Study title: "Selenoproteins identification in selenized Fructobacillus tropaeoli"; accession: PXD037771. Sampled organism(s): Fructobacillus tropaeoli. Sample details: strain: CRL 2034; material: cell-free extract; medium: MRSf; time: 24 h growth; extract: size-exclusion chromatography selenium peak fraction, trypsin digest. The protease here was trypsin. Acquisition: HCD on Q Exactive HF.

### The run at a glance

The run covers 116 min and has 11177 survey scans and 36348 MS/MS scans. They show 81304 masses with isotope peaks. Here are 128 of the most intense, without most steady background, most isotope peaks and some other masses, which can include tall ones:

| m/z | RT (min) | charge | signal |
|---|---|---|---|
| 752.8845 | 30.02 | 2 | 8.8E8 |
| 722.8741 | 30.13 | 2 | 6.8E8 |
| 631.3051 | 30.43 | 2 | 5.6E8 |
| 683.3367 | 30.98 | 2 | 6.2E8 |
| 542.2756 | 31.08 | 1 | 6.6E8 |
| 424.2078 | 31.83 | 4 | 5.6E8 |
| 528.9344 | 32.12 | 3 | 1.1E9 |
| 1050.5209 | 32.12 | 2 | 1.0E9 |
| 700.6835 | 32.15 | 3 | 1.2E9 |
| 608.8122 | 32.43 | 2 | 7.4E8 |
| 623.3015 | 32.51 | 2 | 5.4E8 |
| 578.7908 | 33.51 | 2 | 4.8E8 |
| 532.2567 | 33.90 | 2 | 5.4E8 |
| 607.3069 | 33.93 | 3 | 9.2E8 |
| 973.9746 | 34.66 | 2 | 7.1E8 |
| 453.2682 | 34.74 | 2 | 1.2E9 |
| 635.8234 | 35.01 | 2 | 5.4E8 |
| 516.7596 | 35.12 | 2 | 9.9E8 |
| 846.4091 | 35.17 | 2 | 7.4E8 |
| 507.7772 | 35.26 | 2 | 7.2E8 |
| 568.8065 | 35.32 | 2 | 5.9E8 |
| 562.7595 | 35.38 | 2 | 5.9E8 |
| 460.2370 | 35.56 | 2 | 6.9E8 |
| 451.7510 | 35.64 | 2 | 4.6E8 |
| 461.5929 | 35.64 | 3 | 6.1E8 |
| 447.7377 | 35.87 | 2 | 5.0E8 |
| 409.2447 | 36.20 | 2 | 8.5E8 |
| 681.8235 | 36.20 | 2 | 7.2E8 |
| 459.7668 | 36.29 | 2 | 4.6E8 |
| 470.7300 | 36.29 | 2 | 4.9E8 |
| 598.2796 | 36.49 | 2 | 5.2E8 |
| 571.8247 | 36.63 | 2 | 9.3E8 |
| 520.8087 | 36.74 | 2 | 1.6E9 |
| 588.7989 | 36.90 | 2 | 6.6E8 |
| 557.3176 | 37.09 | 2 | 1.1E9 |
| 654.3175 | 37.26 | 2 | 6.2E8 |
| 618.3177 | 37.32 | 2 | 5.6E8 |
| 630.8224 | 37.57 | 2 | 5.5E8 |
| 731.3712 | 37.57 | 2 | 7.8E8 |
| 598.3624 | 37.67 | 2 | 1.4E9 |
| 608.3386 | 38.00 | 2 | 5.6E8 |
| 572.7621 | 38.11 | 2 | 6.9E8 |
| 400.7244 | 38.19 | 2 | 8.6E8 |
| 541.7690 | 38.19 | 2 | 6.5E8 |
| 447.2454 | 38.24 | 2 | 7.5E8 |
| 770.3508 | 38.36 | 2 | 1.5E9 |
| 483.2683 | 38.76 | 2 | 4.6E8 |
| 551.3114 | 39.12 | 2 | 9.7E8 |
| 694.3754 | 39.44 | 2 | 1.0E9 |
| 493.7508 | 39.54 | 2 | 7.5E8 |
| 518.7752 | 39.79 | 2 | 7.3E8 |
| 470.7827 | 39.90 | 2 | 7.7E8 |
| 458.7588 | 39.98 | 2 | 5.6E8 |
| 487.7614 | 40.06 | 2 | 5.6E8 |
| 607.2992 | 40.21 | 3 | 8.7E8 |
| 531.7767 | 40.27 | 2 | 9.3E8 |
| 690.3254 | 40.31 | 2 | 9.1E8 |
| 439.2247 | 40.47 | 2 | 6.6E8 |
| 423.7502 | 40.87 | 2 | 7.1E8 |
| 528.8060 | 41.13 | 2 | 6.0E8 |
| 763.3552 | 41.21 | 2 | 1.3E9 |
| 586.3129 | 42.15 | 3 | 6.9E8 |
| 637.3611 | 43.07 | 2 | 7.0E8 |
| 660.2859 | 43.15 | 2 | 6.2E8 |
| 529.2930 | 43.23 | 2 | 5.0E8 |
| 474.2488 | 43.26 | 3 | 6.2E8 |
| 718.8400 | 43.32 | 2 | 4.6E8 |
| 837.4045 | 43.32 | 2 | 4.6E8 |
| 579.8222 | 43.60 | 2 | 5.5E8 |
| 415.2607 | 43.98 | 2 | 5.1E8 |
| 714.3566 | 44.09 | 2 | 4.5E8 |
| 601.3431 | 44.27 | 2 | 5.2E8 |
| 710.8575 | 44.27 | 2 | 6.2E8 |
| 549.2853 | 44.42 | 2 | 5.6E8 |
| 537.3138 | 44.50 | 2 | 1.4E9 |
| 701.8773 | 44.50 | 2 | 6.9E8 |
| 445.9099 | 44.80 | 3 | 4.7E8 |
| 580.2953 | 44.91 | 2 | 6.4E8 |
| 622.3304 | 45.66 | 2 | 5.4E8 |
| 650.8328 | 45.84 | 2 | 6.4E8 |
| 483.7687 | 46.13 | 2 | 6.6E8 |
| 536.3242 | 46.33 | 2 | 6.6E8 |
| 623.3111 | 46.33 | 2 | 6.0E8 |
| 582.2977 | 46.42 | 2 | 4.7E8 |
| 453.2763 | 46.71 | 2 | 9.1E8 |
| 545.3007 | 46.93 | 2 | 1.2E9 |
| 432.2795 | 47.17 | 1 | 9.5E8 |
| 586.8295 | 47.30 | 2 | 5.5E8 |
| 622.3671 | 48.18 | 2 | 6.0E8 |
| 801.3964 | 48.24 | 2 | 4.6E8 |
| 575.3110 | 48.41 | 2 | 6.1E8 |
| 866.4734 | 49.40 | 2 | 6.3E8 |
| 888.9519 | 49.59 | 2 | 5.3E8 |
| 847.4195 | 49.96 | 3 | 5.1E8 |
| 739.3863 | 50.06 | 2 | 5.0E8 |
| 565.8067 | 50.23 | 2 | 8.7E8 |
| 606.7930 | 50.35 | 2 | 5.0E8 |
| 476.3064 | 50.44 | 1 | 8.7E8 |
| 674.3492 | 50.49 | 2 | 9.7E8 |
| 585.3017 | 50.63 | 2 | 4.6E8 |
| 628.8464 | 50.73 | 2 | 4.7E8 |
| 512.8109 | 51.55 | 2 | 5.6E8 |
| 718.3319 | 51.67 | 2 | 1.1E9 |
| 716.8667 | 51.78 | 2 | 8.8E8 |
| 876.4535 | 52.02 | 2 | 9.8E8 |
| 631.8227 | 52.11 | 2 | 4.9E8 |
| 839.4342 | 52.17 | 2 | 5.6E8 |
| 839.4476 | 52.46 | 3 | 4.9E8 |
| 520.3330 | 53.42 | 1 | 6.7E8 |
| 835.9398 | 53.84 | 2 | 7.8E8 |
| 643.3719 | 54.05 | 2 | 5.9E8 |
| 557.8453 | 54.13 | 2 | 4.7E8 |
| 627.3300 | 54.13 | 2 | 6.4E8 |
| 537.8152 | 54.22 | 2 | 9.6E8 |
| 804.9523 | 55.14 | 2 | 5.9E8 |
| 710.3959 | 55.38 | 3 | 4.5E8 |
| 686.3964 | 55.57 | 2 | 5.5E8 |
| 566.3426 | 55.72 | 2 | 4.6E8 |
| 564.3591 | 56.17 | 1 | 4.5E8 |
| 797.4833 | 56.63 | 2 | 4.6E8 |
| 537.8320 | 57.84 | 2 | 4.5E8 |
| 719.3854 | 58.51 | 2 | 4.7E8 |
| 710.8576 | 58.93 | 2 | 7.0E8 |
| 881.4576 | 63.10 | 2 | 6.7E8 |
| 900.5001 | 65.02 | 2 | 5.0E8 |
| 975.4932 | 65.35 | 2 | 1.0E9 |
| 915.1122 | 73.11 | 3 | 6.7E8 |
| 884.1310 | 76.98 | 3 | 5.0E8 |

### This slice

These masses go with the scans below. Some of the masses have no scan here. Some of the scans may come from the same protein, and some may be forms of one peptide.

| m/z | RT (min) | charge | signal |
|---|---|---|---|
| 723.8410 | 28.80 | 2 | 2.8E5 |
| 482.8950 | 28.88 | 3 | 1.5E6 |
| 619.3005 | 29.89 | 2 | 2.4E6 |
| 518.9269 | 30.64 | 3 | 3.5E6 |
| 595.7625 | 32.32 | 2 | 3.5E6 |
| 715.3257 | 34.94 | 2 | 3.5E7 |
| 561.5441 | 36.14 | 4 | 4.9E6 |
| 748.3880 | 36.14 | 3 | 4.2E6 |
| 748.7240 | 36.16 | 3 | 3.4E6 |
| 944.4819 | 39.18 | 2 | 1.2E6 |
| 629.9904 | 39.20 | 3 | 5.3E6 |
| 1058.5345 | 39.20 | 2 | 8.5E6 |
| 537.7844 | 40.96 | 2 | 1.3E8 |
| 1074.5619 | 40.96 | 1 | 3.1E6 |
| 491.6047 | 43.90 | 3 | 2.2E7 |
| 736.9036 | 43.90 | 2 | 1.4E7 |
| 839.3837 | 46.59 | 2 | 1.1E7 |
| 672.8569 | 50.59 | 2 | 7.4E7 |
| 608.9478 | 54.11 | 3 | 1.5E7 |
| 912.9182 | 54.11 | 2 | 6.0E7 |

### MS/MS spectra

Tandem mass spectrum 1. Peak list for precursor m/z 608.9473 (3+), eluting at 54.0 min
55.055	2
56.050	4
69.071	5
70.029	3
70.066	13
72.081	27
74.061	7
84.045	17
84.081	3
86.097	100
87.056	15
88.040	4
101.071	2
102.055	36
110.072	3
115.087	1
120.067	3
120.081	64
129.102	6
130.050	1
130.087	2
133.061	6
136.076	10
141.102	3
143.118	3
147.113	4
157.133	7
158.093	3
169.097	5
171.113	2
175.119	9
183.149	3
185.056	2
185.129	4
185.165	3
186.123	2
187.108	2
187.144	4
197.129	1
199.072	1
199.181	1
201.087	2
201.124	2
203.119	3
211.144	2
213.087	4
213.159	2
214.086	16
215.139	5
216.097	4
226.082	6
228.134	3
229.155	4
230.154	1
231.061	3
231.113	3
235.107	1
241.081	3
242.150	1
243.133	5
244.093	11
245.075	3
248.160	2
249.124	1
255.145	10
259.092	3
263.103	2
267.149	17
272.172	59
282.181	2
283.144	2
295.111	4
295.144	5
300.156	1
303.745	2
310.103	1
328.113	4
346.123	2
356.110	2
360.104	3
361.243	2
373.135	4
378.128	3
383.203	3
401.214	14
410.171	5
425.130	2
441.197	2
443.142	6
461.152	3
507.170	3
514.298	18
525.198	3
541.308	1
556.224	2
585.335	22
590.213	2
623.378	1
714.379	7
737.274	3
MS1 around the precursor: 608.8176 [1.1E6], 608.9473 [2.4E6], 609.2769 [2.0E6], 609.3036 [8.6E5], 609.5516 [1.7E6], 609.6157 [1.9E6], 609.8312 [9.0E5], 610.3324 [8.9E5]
Leading candidate: FFDDETINEEALEPR [99%]
Interpreted peaks: 86.097 is Imm-L/I, 120.081 is Imm-F, 272.172 is y2, 102.055 is Imm-E, 585.335 is y5, 514.298 is y4, 84.045 is Imm-E-H2O, 267.149 is a2, 87.056 is Imm-N, 401.214 is y3, 70.066 is Imm-P, 244.093 is internal NE, 255.145 is y2-NH3, 175.119 is y1, 714.379 is y6, 157.133 is internal AL-CO, 74.061 is Imm-T, 226.082 is internal NE-H2O, 215.139 is internal TI, 243.133 is internal LE, 295.144 is b2, 410.171 is b3, 88.040 is Imm-D, 187.144 is internal TI-CO, 216.097 is internal NE-CO, 328.113 is internal DET-H2O, 373.135 is internal NEE, 185.129 is internal AL, 378.128 is internal FDD, 231.061 is internal DD, 360.104 is internal DDE, 245.075 is internal DE, 525.198 is b4, 461.152 is internal DDET, 259.092 is internal EE, 383.203 is y3-H2O, 228.134 is internal IN, 507.170 is internal FDDE, 241.081 is internal EE-H2O, 737.274 is b6-H2O, 158.093 is y1-NH3, 263.103 is internal FD, 346.123 is internal DET, 201.087 is internal EA, 197.129 is internal TI-H2O, 235.107 is internal FD-CO

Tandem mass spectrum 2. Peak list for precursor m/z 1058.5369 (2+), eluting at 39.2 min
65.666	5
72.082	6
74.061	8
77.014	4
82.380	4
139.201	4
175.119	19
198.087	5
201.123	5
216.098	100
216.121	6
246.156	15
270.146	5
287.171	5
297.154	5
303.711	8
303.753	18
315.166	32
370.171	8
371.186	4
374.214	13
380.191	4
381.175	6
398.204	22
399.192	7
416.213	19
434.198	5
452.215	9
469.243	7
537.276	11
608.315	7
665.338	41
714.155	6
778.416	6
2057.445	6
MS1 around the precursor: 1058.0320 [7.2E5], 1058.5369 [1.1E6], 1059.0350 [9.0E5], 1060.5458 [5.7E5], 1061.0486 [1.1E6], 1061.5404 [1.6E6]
Leading candidate: TNVTAGEAGGITQHIGAYQAR picked at isotope +1 [99%]
Interpreted peaks: 216.098 is b2, 665.338 is y6, 315.166 is b3, 398.204 is b4-H2O, 416.213 is b4, 175.119 is y1, 246.156 is y2, 374.214 is y3, 537.276 is y4, 74.061 is a1, 399.192 is b4-NH3, 469.243 is b5-H2O, 608.315 is y5, 72.082 is Imm-V, 778.416 is y7, 287.171 is a3, 297.154 is b3-H2O, 198.087 is b2-H2O, 201.123 is internal VT

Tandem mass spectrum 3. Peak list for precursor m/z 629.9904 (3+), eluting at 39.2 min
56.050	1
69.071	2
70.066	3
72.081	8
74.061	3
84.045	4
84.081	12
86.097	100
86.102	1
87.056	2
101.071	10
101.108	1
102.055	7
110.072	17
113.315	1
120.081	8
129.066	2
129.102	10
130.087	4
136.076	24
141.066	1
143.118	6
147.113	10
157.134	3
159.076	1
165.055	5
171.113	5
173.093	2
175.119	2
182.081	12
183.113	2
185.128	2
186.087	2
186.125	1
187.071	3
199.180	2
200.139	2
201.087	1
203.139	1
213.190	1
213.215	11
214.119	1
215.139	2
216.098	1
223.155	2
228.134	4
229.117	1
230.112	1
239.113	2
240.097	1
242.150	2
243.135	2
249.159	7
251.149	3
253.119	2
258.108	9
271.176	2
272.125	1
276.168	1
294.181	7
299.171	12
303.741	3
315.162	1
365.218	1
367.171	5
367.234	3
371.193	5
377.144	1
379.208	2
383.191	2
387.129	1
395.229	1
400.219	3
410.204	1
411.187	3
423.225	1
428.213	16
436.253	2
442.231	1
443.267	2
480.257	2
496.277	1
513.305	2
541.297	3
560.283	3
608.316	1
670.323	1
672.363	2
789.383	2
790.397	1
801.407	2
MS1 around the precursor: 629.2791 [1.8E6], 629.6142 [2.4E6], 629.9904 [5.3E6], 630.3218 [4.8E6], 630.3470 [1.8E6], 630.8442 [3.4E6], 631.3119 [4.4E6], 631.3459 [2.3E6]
Leading candidate: KTNVTAGEAGGITQHIGAY [99%]
Interpreted peaks: 86.097 is Imm-L/I, 136.076 is Imm-Y, 110.072 is Imm-H, 428.213 is b9-NH3^2+, 182.081 is y1, 84.081 is Imm-K-NH3, 299.171 is b6-H2O^2+, 101.071 is Imm-Q, 258.108 is internal AGE, 72.081 is Imm-V, 102.055 is Imm-E, 143.118 is internal GI-CO, 367.171 is internal TQH, 171.113 is internal GI, 84.045 is Imm-E-H2O, 228.134 is internal GGI, 74.061 is Imm-T, 560.283 is y5, 187.071 is internal GE, 400.219 is internal GITQ, 251.149 is internal HI, 480.257 is y9^2+, 129.066 is internal AG, 186.087 is internal AGG, 215.139 is internal IT, 253.119 is y2, 801.407 is b8, 443.267 is b4, 223.155 is internal HI-CO, 242.150 is internal IGA, 789.383 is y7, 173.093 is internal TA, 87.056 is Imm-N, 379.208 is internal QHI, 672.363 is b7, 216.098 is internal TN, 230.112 is internal TQ, 186.125 is internal NV-CO, 159.076 is internal GE-CO, 201.087 is internal EA, 423.225 is y4, 240.097 is internal AGE-H2O, 214.119 is internal NV, 101.108 is a1

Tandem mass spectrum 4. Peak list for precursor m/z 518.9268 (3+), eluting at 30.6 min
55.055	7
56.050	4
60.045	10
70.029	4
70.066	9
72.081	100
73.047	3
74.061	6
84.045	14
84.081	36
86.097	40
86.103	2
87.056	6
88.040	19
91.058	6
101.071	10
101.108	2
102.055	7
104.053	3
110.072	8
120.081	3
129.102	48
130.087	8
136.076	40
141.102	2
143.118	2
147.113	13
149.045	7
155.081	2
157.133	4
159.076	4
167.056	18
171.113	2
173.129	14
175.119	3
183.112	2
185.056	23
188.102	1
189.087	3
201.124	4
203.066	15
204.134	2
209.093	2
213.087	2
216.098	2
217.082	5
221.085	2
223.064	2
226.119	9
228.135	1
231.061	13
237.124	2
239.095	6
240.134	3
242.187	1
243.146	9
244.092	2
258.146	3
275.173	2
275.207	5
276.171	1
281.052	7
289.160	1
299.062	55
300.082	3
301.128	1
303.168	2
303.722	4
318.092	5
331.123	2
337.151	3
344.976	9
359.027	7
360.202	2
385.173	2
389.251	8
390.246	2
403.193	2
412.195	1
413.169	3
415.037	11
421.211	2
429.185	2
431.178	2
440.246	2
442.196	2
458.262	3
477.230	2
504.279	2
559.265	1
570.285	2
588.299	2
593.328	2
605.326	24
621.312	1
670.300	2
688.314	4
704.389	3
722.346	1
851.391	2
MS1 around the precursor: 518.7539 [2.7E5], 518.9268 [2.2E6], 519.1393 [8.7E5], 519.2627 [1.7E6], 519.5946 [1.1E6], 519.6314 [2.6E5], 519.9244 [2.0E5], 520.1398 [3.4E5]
Leading candidate: DDSLKEYVSENKK [99%]
Interpreted peaks: 72.081 is Imm-V, 129.102 is y1-H2O, 136.076 is Imm-Y, 86.097 is Imm-L/I, 84.081 is Imm-K-NH3, 605.326 is y5, 88.040 is a1, 203.066 is a2, 173.129 is internal SL-CO, 84.045 is Imm-E-H2O, 147.113 is y1, 231.061 is b2, 60.045 is Imm-S, 243.146 is internal NK, 130.087 is y1-NH3, 389.251 is y3, 102.055 is Imm-E, 87.056 is Imm-N, 74.061 is y1^2+, 318.092 is b3, 217.082 is internal SE, 275.207 is y2, 688.314 is b6, 201.124 is internal SL, 704.389 is y6, 300.082 is b3-H2O, 189.087 is internal SE-CO, 240.134 is internal KE-H2O, 413.169 is b4-H2O, 458.262 is internal SLKE, 258.146 is internal KE, 431.178 is b4, 216.098 is internal EN-CO, 101.108 is Imm-K, 331.123 is internal SEN, 303.168 is y5^2+, 421.211 is internal KEY, 670.300 is b6-H2O, 851.391 is b7, 183.112 is internal SL-H2O, 244.092 is internal EN, 588.299 is y5-NH3, 242.187 is internal LK, 559.265 is b5

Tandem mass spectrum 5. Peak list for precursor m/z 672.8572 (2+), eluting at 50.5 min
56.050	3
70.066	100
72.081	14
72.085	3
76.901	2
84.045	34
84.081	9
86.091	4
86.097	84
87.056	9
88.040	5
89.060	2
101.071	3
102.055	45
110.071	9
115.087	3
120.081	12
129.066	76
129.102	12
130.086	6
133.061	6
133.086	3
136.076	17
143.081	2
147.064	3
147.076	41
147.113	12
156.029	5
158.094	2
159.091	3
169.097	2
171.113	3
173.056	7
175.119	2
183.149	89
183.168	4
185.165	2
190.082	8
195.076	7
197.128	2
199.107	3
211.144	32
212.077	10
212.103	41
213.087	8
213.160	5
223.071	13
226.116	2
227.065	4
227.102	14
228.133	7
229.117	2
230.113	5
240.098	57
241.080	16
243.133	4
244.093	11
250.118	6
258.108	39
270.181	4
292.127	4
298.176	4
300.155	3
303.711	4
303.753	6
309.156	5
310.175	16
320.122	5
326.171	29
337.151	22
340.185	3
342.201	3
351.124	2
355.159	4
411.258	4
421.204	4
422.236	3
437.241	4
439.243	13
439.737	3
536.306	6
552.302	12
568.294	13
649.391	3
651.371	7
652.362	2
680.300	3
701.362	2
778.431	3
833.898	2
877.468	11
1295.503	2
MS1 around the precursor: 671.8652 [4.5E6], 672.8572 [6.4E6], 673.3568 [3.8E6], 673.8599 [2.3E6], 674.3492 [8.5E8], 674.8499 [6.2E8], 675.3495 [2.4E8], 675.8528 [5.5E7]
Leading candidate: EQPLPEVLEYK [99%]
Interpreted peaks: 70.066 is Imm-P, 183.149 is internal PL-CO, 86.097 is Imm-L/I, 240.098 is b2-H2O, 102.055 is a1, 258.108 is b2, 84.045 is Imm-E-H2O, 211.144 is internal PL, 326.171 is internal PEV, 337.151 is b3-H2O, 136.076 is Imm-Y, 310.175 is y2, 241.080 is b2-NH3, 227.102 is internal PE, 72.081 is Imm-V, 568.294 is internal PEVLE, 147.113 is y1, 129.102 is y1-H2O, 552.302 is y4, 877.468 is y7, 84.081 is Imm-K-NH3, 651.371 is y5, 130.086 is y1-NH3, 536.306 is internal PLPEV, 213.160 is internal VL, 230.113 is a2, 437.241 is internal PLPE, 243.133 is internal LE, 355.159 is b3, 421.204 is y3-H2O, 101.071 is Imm-Q, 199.107 is internal PE-CO, 649.391 is internal PLPEVL, 340.185 is internal LPE, 342.201 is internal EVL, 185.165 is internal VL-CO, 229.117 is internal EV, 226.116 is internal QP

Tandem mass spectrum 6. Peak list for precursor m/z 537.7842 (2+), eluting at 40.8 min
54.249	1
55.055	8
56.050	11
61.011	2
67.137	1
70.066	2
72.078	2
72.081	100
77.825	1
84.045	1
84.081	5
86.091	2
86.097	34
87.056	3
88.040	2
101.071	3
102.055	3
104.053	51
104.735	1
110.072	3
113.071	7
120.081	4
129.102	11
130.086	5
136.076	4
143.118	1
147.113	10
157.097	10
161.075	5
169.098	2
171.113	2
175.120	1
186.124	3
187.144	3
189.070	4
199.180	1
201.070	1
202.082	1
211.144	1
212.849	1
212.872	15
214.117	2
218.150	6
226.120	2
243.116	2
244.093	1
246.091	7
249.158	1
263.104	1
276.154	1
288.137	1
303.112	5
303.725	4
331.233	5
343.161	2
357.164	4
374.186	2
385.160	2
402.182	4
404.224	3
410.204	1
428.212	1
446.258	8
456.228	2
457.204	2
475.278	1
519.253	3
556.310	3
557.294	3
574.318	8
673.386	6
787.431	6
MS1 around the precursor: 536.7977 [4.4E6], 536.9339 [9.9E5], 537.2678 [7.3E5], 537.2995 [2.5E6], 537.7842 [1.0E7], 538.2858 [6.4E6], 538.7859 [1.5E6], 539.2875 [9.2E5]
Leading candidate: VGMNVQDLAK [99%]
Interpreted peaks: 72.081 is Imm-V, 104.053 is Imm-M, 86.097 is Imm-L/I, 129.102 is a2, 157.097 is b2, 147.113 is y1, 574.318 is y5, 446.258 is y4, 246.091 is internal MN, 673.386 is y6, 218.150 is y2, 787.431 is y7, 303.112 is internal GMN, 84.081 is Imm-K-NH3, 331.233 is y3, 130.086 is y1-NH3, 161.075 is internal GM-CO, 402.182 is b4, 189.070 is internal GM, 186.124 is internal NV-CO, 87.056 is Imm-N, 557.294 is y5-NH3, 101.071 is Imm-Q, 556.310 is y5-H2O, 374.186 is a4, 214.117 is internal NV, 343.161 is internal VQD, 457.204 is internal NVQD, 88.040 is Imm-D, 428.212 is internal QDLA, 84.045 is Imm-Q-NH3, 244.093 is internal QD, 288.137 is b3

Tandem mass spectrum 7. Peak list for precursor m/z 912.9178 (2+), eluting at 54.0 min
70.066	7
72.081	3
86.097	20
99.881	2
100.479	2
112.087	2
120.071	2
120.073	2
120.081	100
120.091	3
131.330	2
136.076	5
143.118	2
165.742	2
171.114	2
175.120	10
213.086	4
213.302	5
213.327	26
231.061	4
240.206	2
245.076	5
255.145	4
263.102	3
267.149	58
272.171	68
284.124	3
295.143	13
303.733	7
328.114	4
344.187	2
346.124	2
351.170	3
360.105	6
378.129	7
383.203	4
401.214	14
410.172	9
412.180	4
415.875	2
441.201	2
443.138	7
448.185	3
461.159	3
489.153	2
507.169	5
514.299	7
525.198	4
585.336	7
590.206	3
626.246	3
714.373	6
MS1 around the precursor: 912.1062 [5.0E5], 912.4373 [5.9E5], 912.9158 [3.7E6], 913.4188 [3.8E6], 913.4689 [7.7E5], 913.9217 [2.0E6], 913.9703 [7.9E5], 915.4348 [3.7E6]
Same neutral mass as scan 1, at another charge and at about the same time. Recurring here: scan 1's b3, b4, y1, y2, y3, y4, y5 and y6.
Leading candidate: FFDDETINEEALEPR [99%]
Interpreted peaks: 120.081 is Imm-F, 272.171 is y2, 267.149 is a2, 86.097 is Imm-L/I, 401.214 is y3, 295.143 is b2, 175.120 is y1, 410.172 is b3, 378.129 is internal FDD, 585.336 is y5, 70.066 is Imm-P, 514.299 is y4, 360.105 is internal DDE, 714.373 is y6, 507.169 is internal FDDE, 245.076 is internal DE, 525.198 is b4, 255.145 is y2-NH3, 328.114 is internal DET-H2O, 231.061 is internal DD, 383.203 is y3-H2O, 263.102 is internal FD, 346.124 is internal DET, 112.087 is Imm-R-NH3

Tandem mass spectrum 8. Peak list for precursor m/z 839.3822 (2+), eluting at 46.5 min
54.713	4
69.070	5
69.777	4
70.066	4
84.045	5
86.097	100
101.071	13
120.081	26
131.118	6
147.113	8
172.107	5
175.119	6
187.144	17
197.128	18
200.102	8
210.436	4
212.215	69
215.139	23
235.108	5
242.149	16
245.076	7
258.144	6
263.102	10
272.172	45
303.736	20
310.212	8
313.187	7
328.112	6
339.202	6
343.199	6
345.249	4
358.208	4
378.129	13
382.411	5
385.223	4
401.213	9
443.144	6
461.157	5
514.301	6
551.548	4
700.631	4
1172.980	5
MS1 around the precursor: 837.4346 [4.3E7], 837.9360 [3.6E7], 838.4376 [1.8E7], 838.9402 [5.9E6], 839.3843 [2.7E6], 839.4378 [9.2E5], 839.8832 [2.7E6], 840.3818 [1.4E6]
Against scan 1, the neutral mass is about 147.07 Da lighter. Recurring here: that scan's y1, y2, y3 and y4. Moved by the same mass: that scan's b3 to 263.102 (b2 here), b4 to 378.129 (b3 here).
Leading candidate: FDDETINEEALEPR [80%]
Interpreted peaks: 86.097 is Imm-L/I, 272.172 is y2, 120.081 is Imm-F, 215.139 is internal TI, 197.128 is internal TI-H2O, 187.144 is internal TI-CO, 378.129 is b3, 263.102 is b2, 401.213 is y3, 245.076 is internal DE, 175.119 is y1, 514.301 is y4, 84.045 is Imm-E-H2O, 235.108 is a2, 70.066 is Imm-P

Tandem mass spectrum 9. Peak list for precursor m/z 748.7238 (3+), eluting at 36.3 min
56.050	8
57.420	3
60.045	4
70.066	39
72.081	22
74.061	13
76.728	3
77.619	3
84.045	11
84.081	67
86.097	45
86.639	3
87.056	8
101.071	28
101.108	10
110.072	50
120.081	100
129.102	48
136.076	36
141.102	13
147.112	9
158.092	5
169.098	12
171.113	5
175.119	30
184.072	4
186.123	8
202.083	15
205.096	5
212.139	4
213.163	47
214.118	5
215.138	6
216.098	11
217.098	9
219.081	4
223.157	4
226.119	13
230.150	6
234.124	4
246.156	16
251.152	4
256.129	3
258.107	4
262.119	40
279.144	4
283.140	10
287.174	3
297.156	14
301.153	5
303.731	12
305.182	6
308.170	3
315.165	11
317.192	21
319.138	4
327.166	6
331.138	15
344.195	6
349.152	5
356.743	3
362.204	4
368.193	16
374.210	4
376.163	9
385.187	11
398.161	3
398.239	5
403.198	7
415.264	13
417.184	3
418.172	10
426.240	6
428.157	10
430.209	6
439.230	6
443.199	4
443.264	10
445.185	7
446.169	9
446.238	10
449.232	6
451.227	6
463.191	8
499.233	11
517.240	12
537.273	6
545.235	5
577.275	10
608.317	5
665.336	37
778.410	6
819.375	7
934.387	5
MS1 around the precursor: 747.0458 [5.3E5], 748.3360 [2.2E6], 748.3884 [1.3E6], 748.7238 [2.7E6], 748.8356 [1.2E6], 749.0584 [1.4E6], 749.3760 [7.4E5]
Leading candidate: KTNVTAGEAGGITQHIGAYQAR picked at isotope +1 [90%]
Interpreted peaks: 84.081 is Imm-K-NH3, 110.072 is Imm-H, 86.097 is Imm-L/I, 665.336 is y6, 136.076 is Imm-Y, 175.119 is y1, 101.071 is Imm-Q, 72.081 is Imm-V, 246.156 is y2, 297.156 is internal TNV-H2O, 74.061 is Imm-T, 415.264 is a4, 315.165 is internal TNV, 84.045 is Imm-E-H2O, 101.108 is a1, 443.264 is b4, 87.056 is Imm-N, 778.410 is y7, 344.195 is b3, 230.150 is b2, 537.273 is y4, 327.166 is b3-NH3, 426.240 is b4-NH3, 158.092 is y1-NH3, 608.317 is y5, 212.139 is b2-H2O, 374.210 is y3, 258.107 is internal AGE, 308.170 is internal HIG

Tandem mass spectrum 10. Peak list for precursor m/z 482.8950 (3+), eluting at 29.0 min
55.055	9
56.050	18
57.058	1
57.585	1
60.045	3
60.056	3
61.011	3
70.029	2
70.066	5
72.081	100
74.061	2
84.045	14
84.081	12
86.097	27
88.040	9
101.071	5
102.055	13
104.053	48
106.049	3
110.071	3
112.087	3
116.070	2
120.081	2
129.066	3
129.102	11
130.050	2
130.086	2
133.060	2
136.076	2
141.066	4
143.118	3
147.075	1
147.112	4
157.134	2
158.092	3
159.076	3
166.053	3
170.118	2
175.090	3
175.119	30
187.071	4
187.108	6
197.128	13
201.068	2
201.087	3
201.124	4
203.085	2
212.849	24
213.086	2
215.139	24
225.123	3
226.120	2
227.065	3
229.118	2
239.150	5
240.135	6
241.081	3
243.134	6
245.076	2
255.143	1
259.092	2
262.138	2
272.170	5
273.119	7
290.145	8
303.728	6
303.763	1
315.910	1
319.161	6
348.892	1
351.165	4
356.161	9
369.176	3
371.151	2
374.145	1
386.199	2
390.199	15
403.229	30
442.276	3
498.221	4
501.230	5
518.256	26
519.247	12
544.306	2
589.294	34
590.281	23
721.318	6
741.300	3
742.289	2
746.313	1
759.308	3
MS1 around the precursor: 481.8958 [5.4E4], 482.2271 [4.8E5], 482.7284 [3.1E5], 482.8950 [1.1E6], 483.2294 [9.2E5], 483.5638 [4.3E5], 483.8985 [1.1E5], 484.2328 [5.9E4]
Leading candidate: QKEEEDVADIDR [99%]
Interpreted peaks: 72.081 is Imm-V, 589.294 is y5, 175.119 is y1, 403.229 is y3, 86.097 is Imm-L/I, 518.256 is y4, 84.045 is Imm-E-H2O, 102.055 is Imm-E, 84.081 is Imm-K-NH3, 88.040 is Imm-D, 290.145 is y2, 273.119 is y2-NH3, 240.135 is b2-NH3, 501.230 is y4-NH3, 239.150 is b2-H2O, 101.071 is a1, 187.071 is internal AD, 498.221 is b4-NH3, 201.124 is internal DI-CO, 158.092 is y1-NH3, 241.081 is internal EE-H2O, 759.308 is b6, 159.076 is internal AD-CO, 741.300 is b6-H2O, 227.065 is internal ED-H2O, 112.087 is Imm-R-NH3, 369.176 is b3-NH3, 742.289 is b6-NH3, 245.076 is internal ED, 259.092 is internal EE, 229.118 is internal DI, 371.151 is b6-H2O^2+, 386.199 is b3

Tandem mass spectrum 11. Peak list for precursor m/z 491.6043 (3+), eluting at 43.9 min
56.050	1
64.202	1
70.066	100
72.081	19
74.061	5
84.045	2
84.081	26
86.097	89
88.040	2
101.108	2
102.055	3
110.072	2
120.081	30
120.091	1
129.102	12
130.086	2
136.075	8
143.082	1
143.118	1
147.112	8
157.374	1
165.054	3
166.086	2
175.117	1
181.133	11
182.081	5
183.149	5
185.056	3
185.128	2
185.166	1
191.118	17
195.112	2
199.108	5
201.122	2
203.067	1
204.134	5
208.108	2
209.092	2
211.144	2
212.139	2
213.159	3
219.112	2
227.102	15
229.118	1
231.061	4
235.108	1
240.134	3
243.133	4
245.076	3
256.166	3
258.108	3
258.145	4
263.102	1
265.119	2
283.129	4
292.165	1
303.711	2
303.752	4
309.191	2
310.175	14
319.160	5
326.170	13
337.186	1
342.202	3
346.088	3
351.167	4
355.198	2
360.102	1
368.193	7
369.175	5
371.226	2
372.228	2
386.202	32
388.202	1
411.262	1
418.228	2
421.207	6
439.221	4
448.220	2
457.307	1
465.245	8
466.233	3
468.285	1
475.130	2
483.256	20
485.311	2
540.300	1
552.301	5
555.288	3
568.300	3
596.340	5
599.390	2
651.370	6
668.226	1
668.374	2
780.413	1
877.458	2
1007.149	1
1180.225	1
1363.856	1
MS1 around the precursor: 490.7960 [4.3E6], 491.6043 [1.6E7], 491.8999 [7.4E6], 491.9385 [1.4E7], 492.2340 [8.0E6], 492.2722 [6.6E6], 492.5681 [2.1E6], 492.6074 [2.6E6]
Relative to scan 5, the neutral mass is about 128.09 Da heavier. Shared peaks include that scan's y1, y2, y4, y5 and y7. Shifted by that mass: that scan's b2 to 386.202 (b3 here), b3 to 483.256 (b4 here).
Leading candidate: KEQPLPEVLEYK [99%]
Interpreted peaks: 70.066 is Imm-P, 86.097 is Imm-L/I, 386.202 is b3, 84.081 is Imm-K-NH3, 483.256 is b4, 72.081 is Imm-V, 227.102 is internal PE, 310.175 is y2, 326.170 is internal PEV, 129.102 is y1-H2O, 147.112 is y1, 465.245 is b4-H2O, 136.075 is Imm-Y, 368.193 is b3-H2O, 651.370 is y5, 421.207 is y3-H2O, 199.108 is internal PE-CO, 552.301 is y4, 369.175 is b3-NH3, 183.149 is internal PL-CO, 74.061 is y1^2+, 596.340 is b5, 439.221 is y3, 243.133 is internal LE, 258.145 is b2, 213.159 is internal VL, 240.134 is b2-H2O, 466.233 is b4-NH3, 568.300 is internal PEVLE, 342.202 is internal EVL, 258.108 is internal EQ, 102.055 is Imm-E, 130.086 is y1-NH3, 84.045 is Imm-E-H2O, 877.458 is y7, 211.144 is internal PL, 201.122 is internal EV-CO, 101.108 is a1, 209.092 is internal PE-H2O, 780.413 is y6, 292.165 is y2-H2O, 185.166 is internal VL-CO, 229.118 is internal EV

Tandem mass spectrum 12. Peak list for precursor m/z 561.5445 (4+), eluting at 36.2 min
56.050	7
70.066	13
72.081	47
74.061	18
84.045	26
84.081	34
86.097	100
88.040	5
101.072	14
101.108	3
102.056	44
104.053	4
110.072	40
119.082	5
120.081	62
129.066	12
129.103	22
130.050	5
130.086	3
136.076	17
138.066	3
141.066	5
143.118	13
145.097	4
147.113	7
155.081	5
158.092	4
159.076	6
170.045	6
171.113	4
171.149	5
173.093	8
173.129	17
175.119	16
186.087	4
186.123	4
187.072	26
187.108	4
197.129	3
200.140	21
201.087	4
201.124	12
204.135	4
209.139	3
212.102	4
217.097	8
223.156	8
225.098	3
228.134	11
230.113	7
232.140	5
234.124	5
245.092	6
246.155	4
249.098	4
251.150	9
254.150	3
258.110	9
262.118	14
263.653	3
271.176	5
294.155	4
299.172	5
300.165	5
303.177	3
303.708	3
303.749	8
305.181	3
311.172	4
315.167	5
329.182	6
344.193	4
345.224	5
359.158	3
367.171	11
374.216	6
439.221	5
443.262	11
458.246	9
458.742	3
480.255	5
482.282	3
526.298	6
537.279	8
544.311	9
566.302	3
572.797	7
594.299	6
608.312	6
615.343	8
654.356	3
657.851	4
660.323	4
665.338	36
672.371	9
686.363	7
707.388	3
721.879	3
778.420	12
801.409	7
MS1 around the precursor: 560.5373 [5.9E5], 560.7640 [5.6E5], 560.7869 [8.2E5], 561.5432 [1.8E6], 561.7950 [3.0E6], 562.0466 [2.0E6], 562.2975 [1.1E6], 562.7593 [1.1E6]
Against scan 3, this peptide measures about 355.20 Da heavier. The peaks in common include that scan's b4, b7 and b8. Moved by the same mass, divided by the ion's charge: that scan's y1 to 537.279 (y4 here), y2 to 608.312 (y5 here), y4 to 778.420 (y7 here), y9^2+ to 657.851 (y12^2+ here).
Leading candidate: KTNVTAGEAGGITQHIGAYQAR [99%]
Interpreted peaks: 86.097 is Imm-L/I, 72.081 is Imm-V, 102.056 is Imm-E, 110.072 is Imm-H, 665.338 is y6, 84.081 is Imm-K-NH3, 84.045 is Imm-E-H2O, 74.061 is Imm-T, 136.076 is Imm-Y, 175.119 is y1, 101.072 is Imm-Q, 778.420 is y7, 228.134 is internal GGI, 443.262 is b4, 367.171 is internal TQH, 258.110 is internal AGE, 544.311 is b5, 672.371 is b7, 458.246 is y8^2+, 615.343 is b6, 537.279 is y4, 686.363 is y13^2+, 801.409 is b8, 230.113 is internal TAG, 572.797 is y10^2+, 374.216 is y3, 526.298 is b5-H2O, 608.312 is y5, 329.182 is internal VTAG, 299.172 is b6-H2O^2+, 315.167 is internal TNV, 480.255 is internal ITQH, 186.087 is internal AGG, 344.193 is b3, 158.092 is y1-NH3, 246.155 is y2, 657.851 is y12^2+, 212.102 is internal TAG-H2O, 263.653 is b5-H2O^2+, 721.879 is y14^2+, 359.158 is internal TAGE, 654.356 is b7-H2O, 101.108 is a1

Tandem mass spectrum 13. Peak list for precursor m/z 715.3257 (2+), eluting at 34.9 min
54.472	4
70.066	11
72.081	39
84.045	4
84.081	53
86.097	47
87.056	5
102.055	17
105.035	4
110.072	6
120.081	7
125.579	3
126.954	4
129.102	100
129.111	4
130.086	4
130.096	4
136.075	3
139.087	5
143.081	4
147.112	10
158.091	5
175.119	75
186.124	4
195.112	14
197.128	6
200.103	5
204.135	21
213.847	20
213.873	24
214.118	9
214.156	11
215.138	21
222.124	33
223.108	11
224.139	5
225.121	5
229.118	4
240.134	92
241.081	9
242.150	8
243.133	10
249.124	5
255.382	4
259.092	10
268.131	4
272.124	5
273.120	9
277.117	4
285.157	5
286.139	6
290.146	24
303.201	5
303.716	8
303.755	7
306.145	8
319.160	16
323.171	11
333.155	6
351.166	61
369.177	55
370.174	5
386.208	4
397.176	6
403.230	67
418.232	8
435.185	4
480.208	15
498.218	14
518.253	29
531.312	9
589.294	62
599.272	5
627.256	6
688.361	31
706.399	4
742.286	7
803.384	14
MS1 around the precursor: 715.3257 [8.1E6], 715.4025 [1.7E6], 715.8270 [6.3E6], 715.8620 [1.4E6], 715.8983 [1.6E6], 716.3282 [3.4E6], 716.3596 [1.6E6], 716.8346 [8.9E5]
Relative to scan 10, this peptide measures about 17.03 Da lighter. Recurring here: scan 10's y1, y2, y3, y4 and y5. Shifted by that mass: that scan's b3 to 369.177, b6 to 742.286.
Leading candidate: [Gln->pyro-Glu]-QKEEEDVADIDR [99%]
Interpreted peaks: 240.134 is b2, 175.119 is y1, 403.230 is y3, 589.294 is y5, 351.166 is b3-H2O, 369.177 is b3, 84.081 is Imm-K-NH3, 86.097 is Imm-L/I, 72.081 is Imm-V, 222.124 is b2-H2O, 688.361 is y6, 518.253 is y4, 290.146 is y2, 102.055 is Imm-E, 480.208 is b4-H2O, 498.218 is b4, 803.384 is y7, 223.108 is b2-NH3, 259.092 is internal EE, 241.081 is internal EE-H2O, 273.120 is y2-NH3, 742.286 is b6, 627.256 is b5, 286.139 is internal DVA, 158.091 is y1-NH3, 229.118 is internal DI, 386.208 is y3-NH3, 84.045 is a1

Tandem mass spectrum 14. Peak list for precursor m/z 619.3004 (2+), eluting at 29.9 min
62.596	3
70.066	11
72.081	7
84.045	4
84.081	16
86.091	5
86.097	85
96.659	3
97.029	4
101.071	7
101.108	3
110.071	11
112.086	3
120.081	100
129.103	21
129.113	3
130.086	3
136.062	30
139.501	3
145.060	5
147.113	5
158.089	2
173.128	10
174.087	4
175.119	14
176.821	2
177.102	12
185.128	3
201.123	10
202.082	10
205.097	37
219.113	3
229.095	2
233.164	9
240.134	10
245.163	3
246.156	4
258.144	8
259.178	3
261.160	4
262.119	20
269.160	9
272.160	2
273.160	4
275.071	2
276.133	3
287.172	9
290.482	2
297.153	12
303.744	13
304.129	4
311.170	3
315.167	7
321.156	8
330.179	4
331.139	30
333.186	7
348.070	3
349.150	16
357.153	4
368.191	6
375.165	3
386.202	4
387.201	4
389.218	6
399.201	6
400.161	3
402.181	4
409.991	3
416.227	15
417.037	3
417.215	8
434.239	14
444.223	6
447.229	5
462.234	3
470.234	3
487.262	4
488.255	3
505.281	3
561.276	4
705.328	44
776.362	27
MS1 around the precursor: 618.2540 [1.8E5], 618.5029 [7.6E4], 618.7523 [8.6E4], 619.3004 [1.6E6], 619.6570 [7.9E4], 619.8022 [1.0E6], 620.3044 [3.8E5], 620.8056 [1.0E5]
Leading candidate: FGGSLASGNNSAR [99%]
Interpreted peaks: 120.081 is Imm-F, 86.097 is Imm-L/I, 705.328 is y7, 205.097 is b2, 331.139 is b4-H2O, 776.362 is y8, 262.119 is b3, 349.150 is b4, 434.239 is a5, 175.119 is y1, 177.102 is a2, 202.082 is internal NS, 201.123 is internal SL, 173.128 is internal SL-CO, 240.134 is internal GSL-H2O, 258.144 is internal GSL, 321.156 is a4, 315.167 is internal GGSL, 333.186 is y3, 444.223 is b5-H2O, 145.060 is internal GS, 447.229 is y4, 561.276 is y5, 174.087 is internal NS-CO, 246.156 is y2, 129.113 is Imm-R, 462.234 is b5, 185.128 is internal LA, 112.086 is Imm-R-NH3, 272.160 is internal SLA

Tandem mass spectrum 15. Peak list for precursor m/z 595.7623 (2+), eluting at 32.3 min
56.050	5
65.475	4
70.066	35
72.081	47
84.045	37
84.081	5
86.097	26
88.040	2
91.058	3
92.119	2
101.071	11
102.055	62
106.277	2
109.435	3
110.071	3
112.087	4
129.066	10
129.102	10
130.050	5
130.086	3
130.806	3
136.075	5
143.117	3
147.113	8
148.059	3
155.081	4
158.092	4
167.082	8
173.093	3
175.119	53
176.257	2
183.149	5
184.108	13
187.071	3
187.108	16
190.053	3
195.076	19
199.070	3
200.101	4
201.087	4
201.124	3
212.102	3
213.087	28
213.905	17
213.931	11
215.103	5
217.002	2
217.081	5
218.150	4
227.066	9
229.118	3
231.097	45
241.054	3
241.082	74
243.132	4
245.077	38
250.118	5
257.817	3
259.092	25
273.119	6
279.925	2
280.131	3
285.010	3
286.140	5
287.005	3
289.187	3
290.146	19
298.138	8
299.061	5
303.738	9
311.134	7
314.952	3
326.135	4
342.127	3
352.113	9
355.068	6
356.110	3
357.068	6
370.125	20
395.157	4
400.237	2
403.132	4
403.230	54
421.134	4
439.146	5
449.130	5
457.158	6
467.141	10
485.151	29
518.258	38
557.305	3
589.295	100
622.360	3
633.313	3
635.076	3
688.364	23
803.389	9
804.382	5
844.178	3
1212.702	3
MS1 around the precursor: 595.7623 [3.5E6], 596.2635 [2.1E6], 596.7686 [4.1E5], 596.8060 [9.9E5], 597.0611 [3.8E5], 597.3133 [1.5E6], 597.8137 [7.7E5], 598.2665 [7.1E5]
Against scan 10, the neutral mass is about 256.15 Da lighter. Recurring here: that scan's y1, y2, y3, y4 and y5.
Leading candidate: EEEDVADIDR [99%]
Interpreted peaks: 589.295 is y5, 241.082 is b2-H2O, 102.055 is a1, 403.230 is y3, 175.119 is y1, 72.081 is Imm-V, 231.097 is a2, 245.077 is internal ED, 518.258 is y4, 84.045 is Imm-E-H2O, 485.151 is b4-H2O, 86.097 is Imm-L/I, 259.092 is b2, 688.364 is y6, 370.125 is b3-H2O, 290.146 is y2, 187.108 is internal DV-CO, 227.066 is internal ED-H2O, 803.389 is y7, 273.119 is y2-NH3, 286.140 is internal DVA, 215.103 is internal DV, 217.081 is internal ED-CO, 112.087 is Imm-R-NH3, 158.092 is y1-NH3, 229.118 is internal DI, 201.124 is internal DI-CO, 187.071 is internal AD, 88.040 is Imm-D

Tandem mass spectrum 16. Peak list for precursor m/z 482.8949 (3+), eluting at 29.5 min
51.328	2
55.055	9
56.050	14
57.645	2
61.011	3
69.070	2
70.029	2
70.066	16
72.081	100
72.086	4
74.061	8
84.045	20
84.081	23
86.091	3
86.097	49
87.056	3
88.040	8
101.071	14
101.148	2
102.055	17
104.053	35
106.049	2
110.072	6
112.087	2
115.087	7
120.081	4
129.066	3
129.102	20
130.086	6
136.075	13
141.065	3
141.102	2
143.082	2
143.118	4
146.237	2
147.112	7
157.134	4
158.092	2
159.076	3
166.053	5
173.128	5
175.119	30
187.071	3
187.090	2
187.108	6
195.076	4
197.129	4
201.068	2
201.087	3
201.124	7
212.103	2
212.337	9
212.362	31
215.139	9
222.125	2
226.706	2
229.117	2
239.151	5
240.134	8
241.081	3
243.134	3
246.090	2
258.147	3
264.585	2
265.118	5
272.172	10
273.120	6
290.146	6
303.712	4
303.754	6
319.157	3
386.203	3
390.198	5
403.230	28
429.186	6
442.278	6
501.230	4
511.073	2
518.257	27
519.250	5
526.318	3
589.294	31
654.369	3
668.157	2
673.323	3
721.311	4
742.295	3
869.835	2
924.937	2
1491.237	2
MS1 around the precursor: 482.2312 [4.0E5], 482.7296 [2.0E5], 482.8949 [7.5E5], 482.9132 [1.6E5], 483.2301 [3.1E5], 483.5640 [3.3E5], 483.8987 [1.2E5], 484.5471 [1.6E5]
Same precursor as scan 10 and at about the same time. The peaks in common include scan 10's b3, y1, y2, y3, y4 and y5.
Leading candidate: QKEEEDVADIDR [99%]
Interpreted peaks: 72.081 is Imm-V, 86.097 is Imm-L/I, 589.294 is y5, 175.119 is y1, 403.230 is y3, 518.257 is y4, 84.081 is Imm-K-NH3, 84.045 is Imm-E-H2O, 102.055 is Imm-E, 101.071 is a1, 88.040 is Imm-D, 240.134 is b2-NH3, 201.124 is internal DI-CO, 290.146 is y2, 273.120 is y2-NH3, 239.151 is b2-H2O, 120.081 is b2-H2O^2+, 501.230 is y4-NH3, 386.203 is b3, 187.071 is internal AD, 159.076 is internal AD-CO, 742.295 is b6-NH3, 258.147 is internal KE, 229.117 is internal DI, 158.092 is y1-NH3, 112.087 is Imm-R-NH3

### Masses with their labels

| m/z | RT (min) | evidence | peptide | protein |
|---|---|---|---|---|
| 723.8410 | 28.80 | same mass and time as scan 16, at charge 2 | QKEEEDVADIDR | infB |
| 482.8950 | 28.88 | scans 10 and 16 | QKEEEDVADIDR | infB |
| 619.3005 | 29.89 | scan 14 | FGGSLASGNNSAR | infB |
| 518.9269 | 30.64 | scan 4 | DDSLKEYVSENKK | infB |
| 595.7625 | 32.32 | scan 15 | EEEDVADIDR | infB |
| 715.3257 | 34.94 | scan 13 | [Gln->pyro-Glu]-QKEEEDVADIDR | infB |
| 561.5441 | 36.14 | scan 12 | KTNVTAGEAGGITQHIGAYQAR | infB |
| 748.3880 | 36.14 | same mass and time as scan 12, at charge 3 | KTNVTAGEAGGITQHIGAYQAR | infB |
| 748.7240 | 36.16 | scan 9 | KTNVTAGEAGGITQHIGAYQAR picked at isotope +1 | infB |
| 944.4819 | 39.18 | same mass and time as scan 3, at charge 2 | KTNVTAGEAGGITQHIGAY | infB |
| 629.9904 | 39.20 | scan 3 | KTNVTAGEAGGITQHIGAY | infB |
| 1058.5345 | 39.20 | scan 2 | TNVTAGEAGGITQHIGAYQAR picked at isotope +1 | infB |
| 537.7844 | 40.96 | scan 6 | VGMNVQDLAK | infB |
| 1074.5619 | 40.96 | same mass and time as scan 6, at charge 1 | VGMNVQDLAK | infB |
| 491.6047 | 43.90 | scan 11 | KEQPLPEVLEYK | infB |
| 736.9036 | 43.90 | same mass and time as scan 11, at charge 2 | KEQPLPEVLEYK | infB |
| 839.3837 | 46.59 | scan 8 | FDDETINEEALEPR (uncertain) | infB, if the peptide is right |
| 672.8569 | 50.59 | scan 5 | EQPLPEVLEYK | infB |
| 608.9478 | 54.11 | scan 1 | FFDDETINEEALEPR | infB |
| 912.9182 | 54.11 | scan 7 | FFDDETINEEALEPR | infB |

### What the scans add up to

- Scans 1, 2, 3, 4, 5, 6, 7, 9, 10, 11, 12, 13, 14, 15 and 16: 11 peptides of Translation initiation factor IF-2 (infB, A0ABM9MM95). These scans cover residues 117-129, 175-187, 232-253, 297-323 and 346-367 of its 821 residues. Scan 8 may belong here too.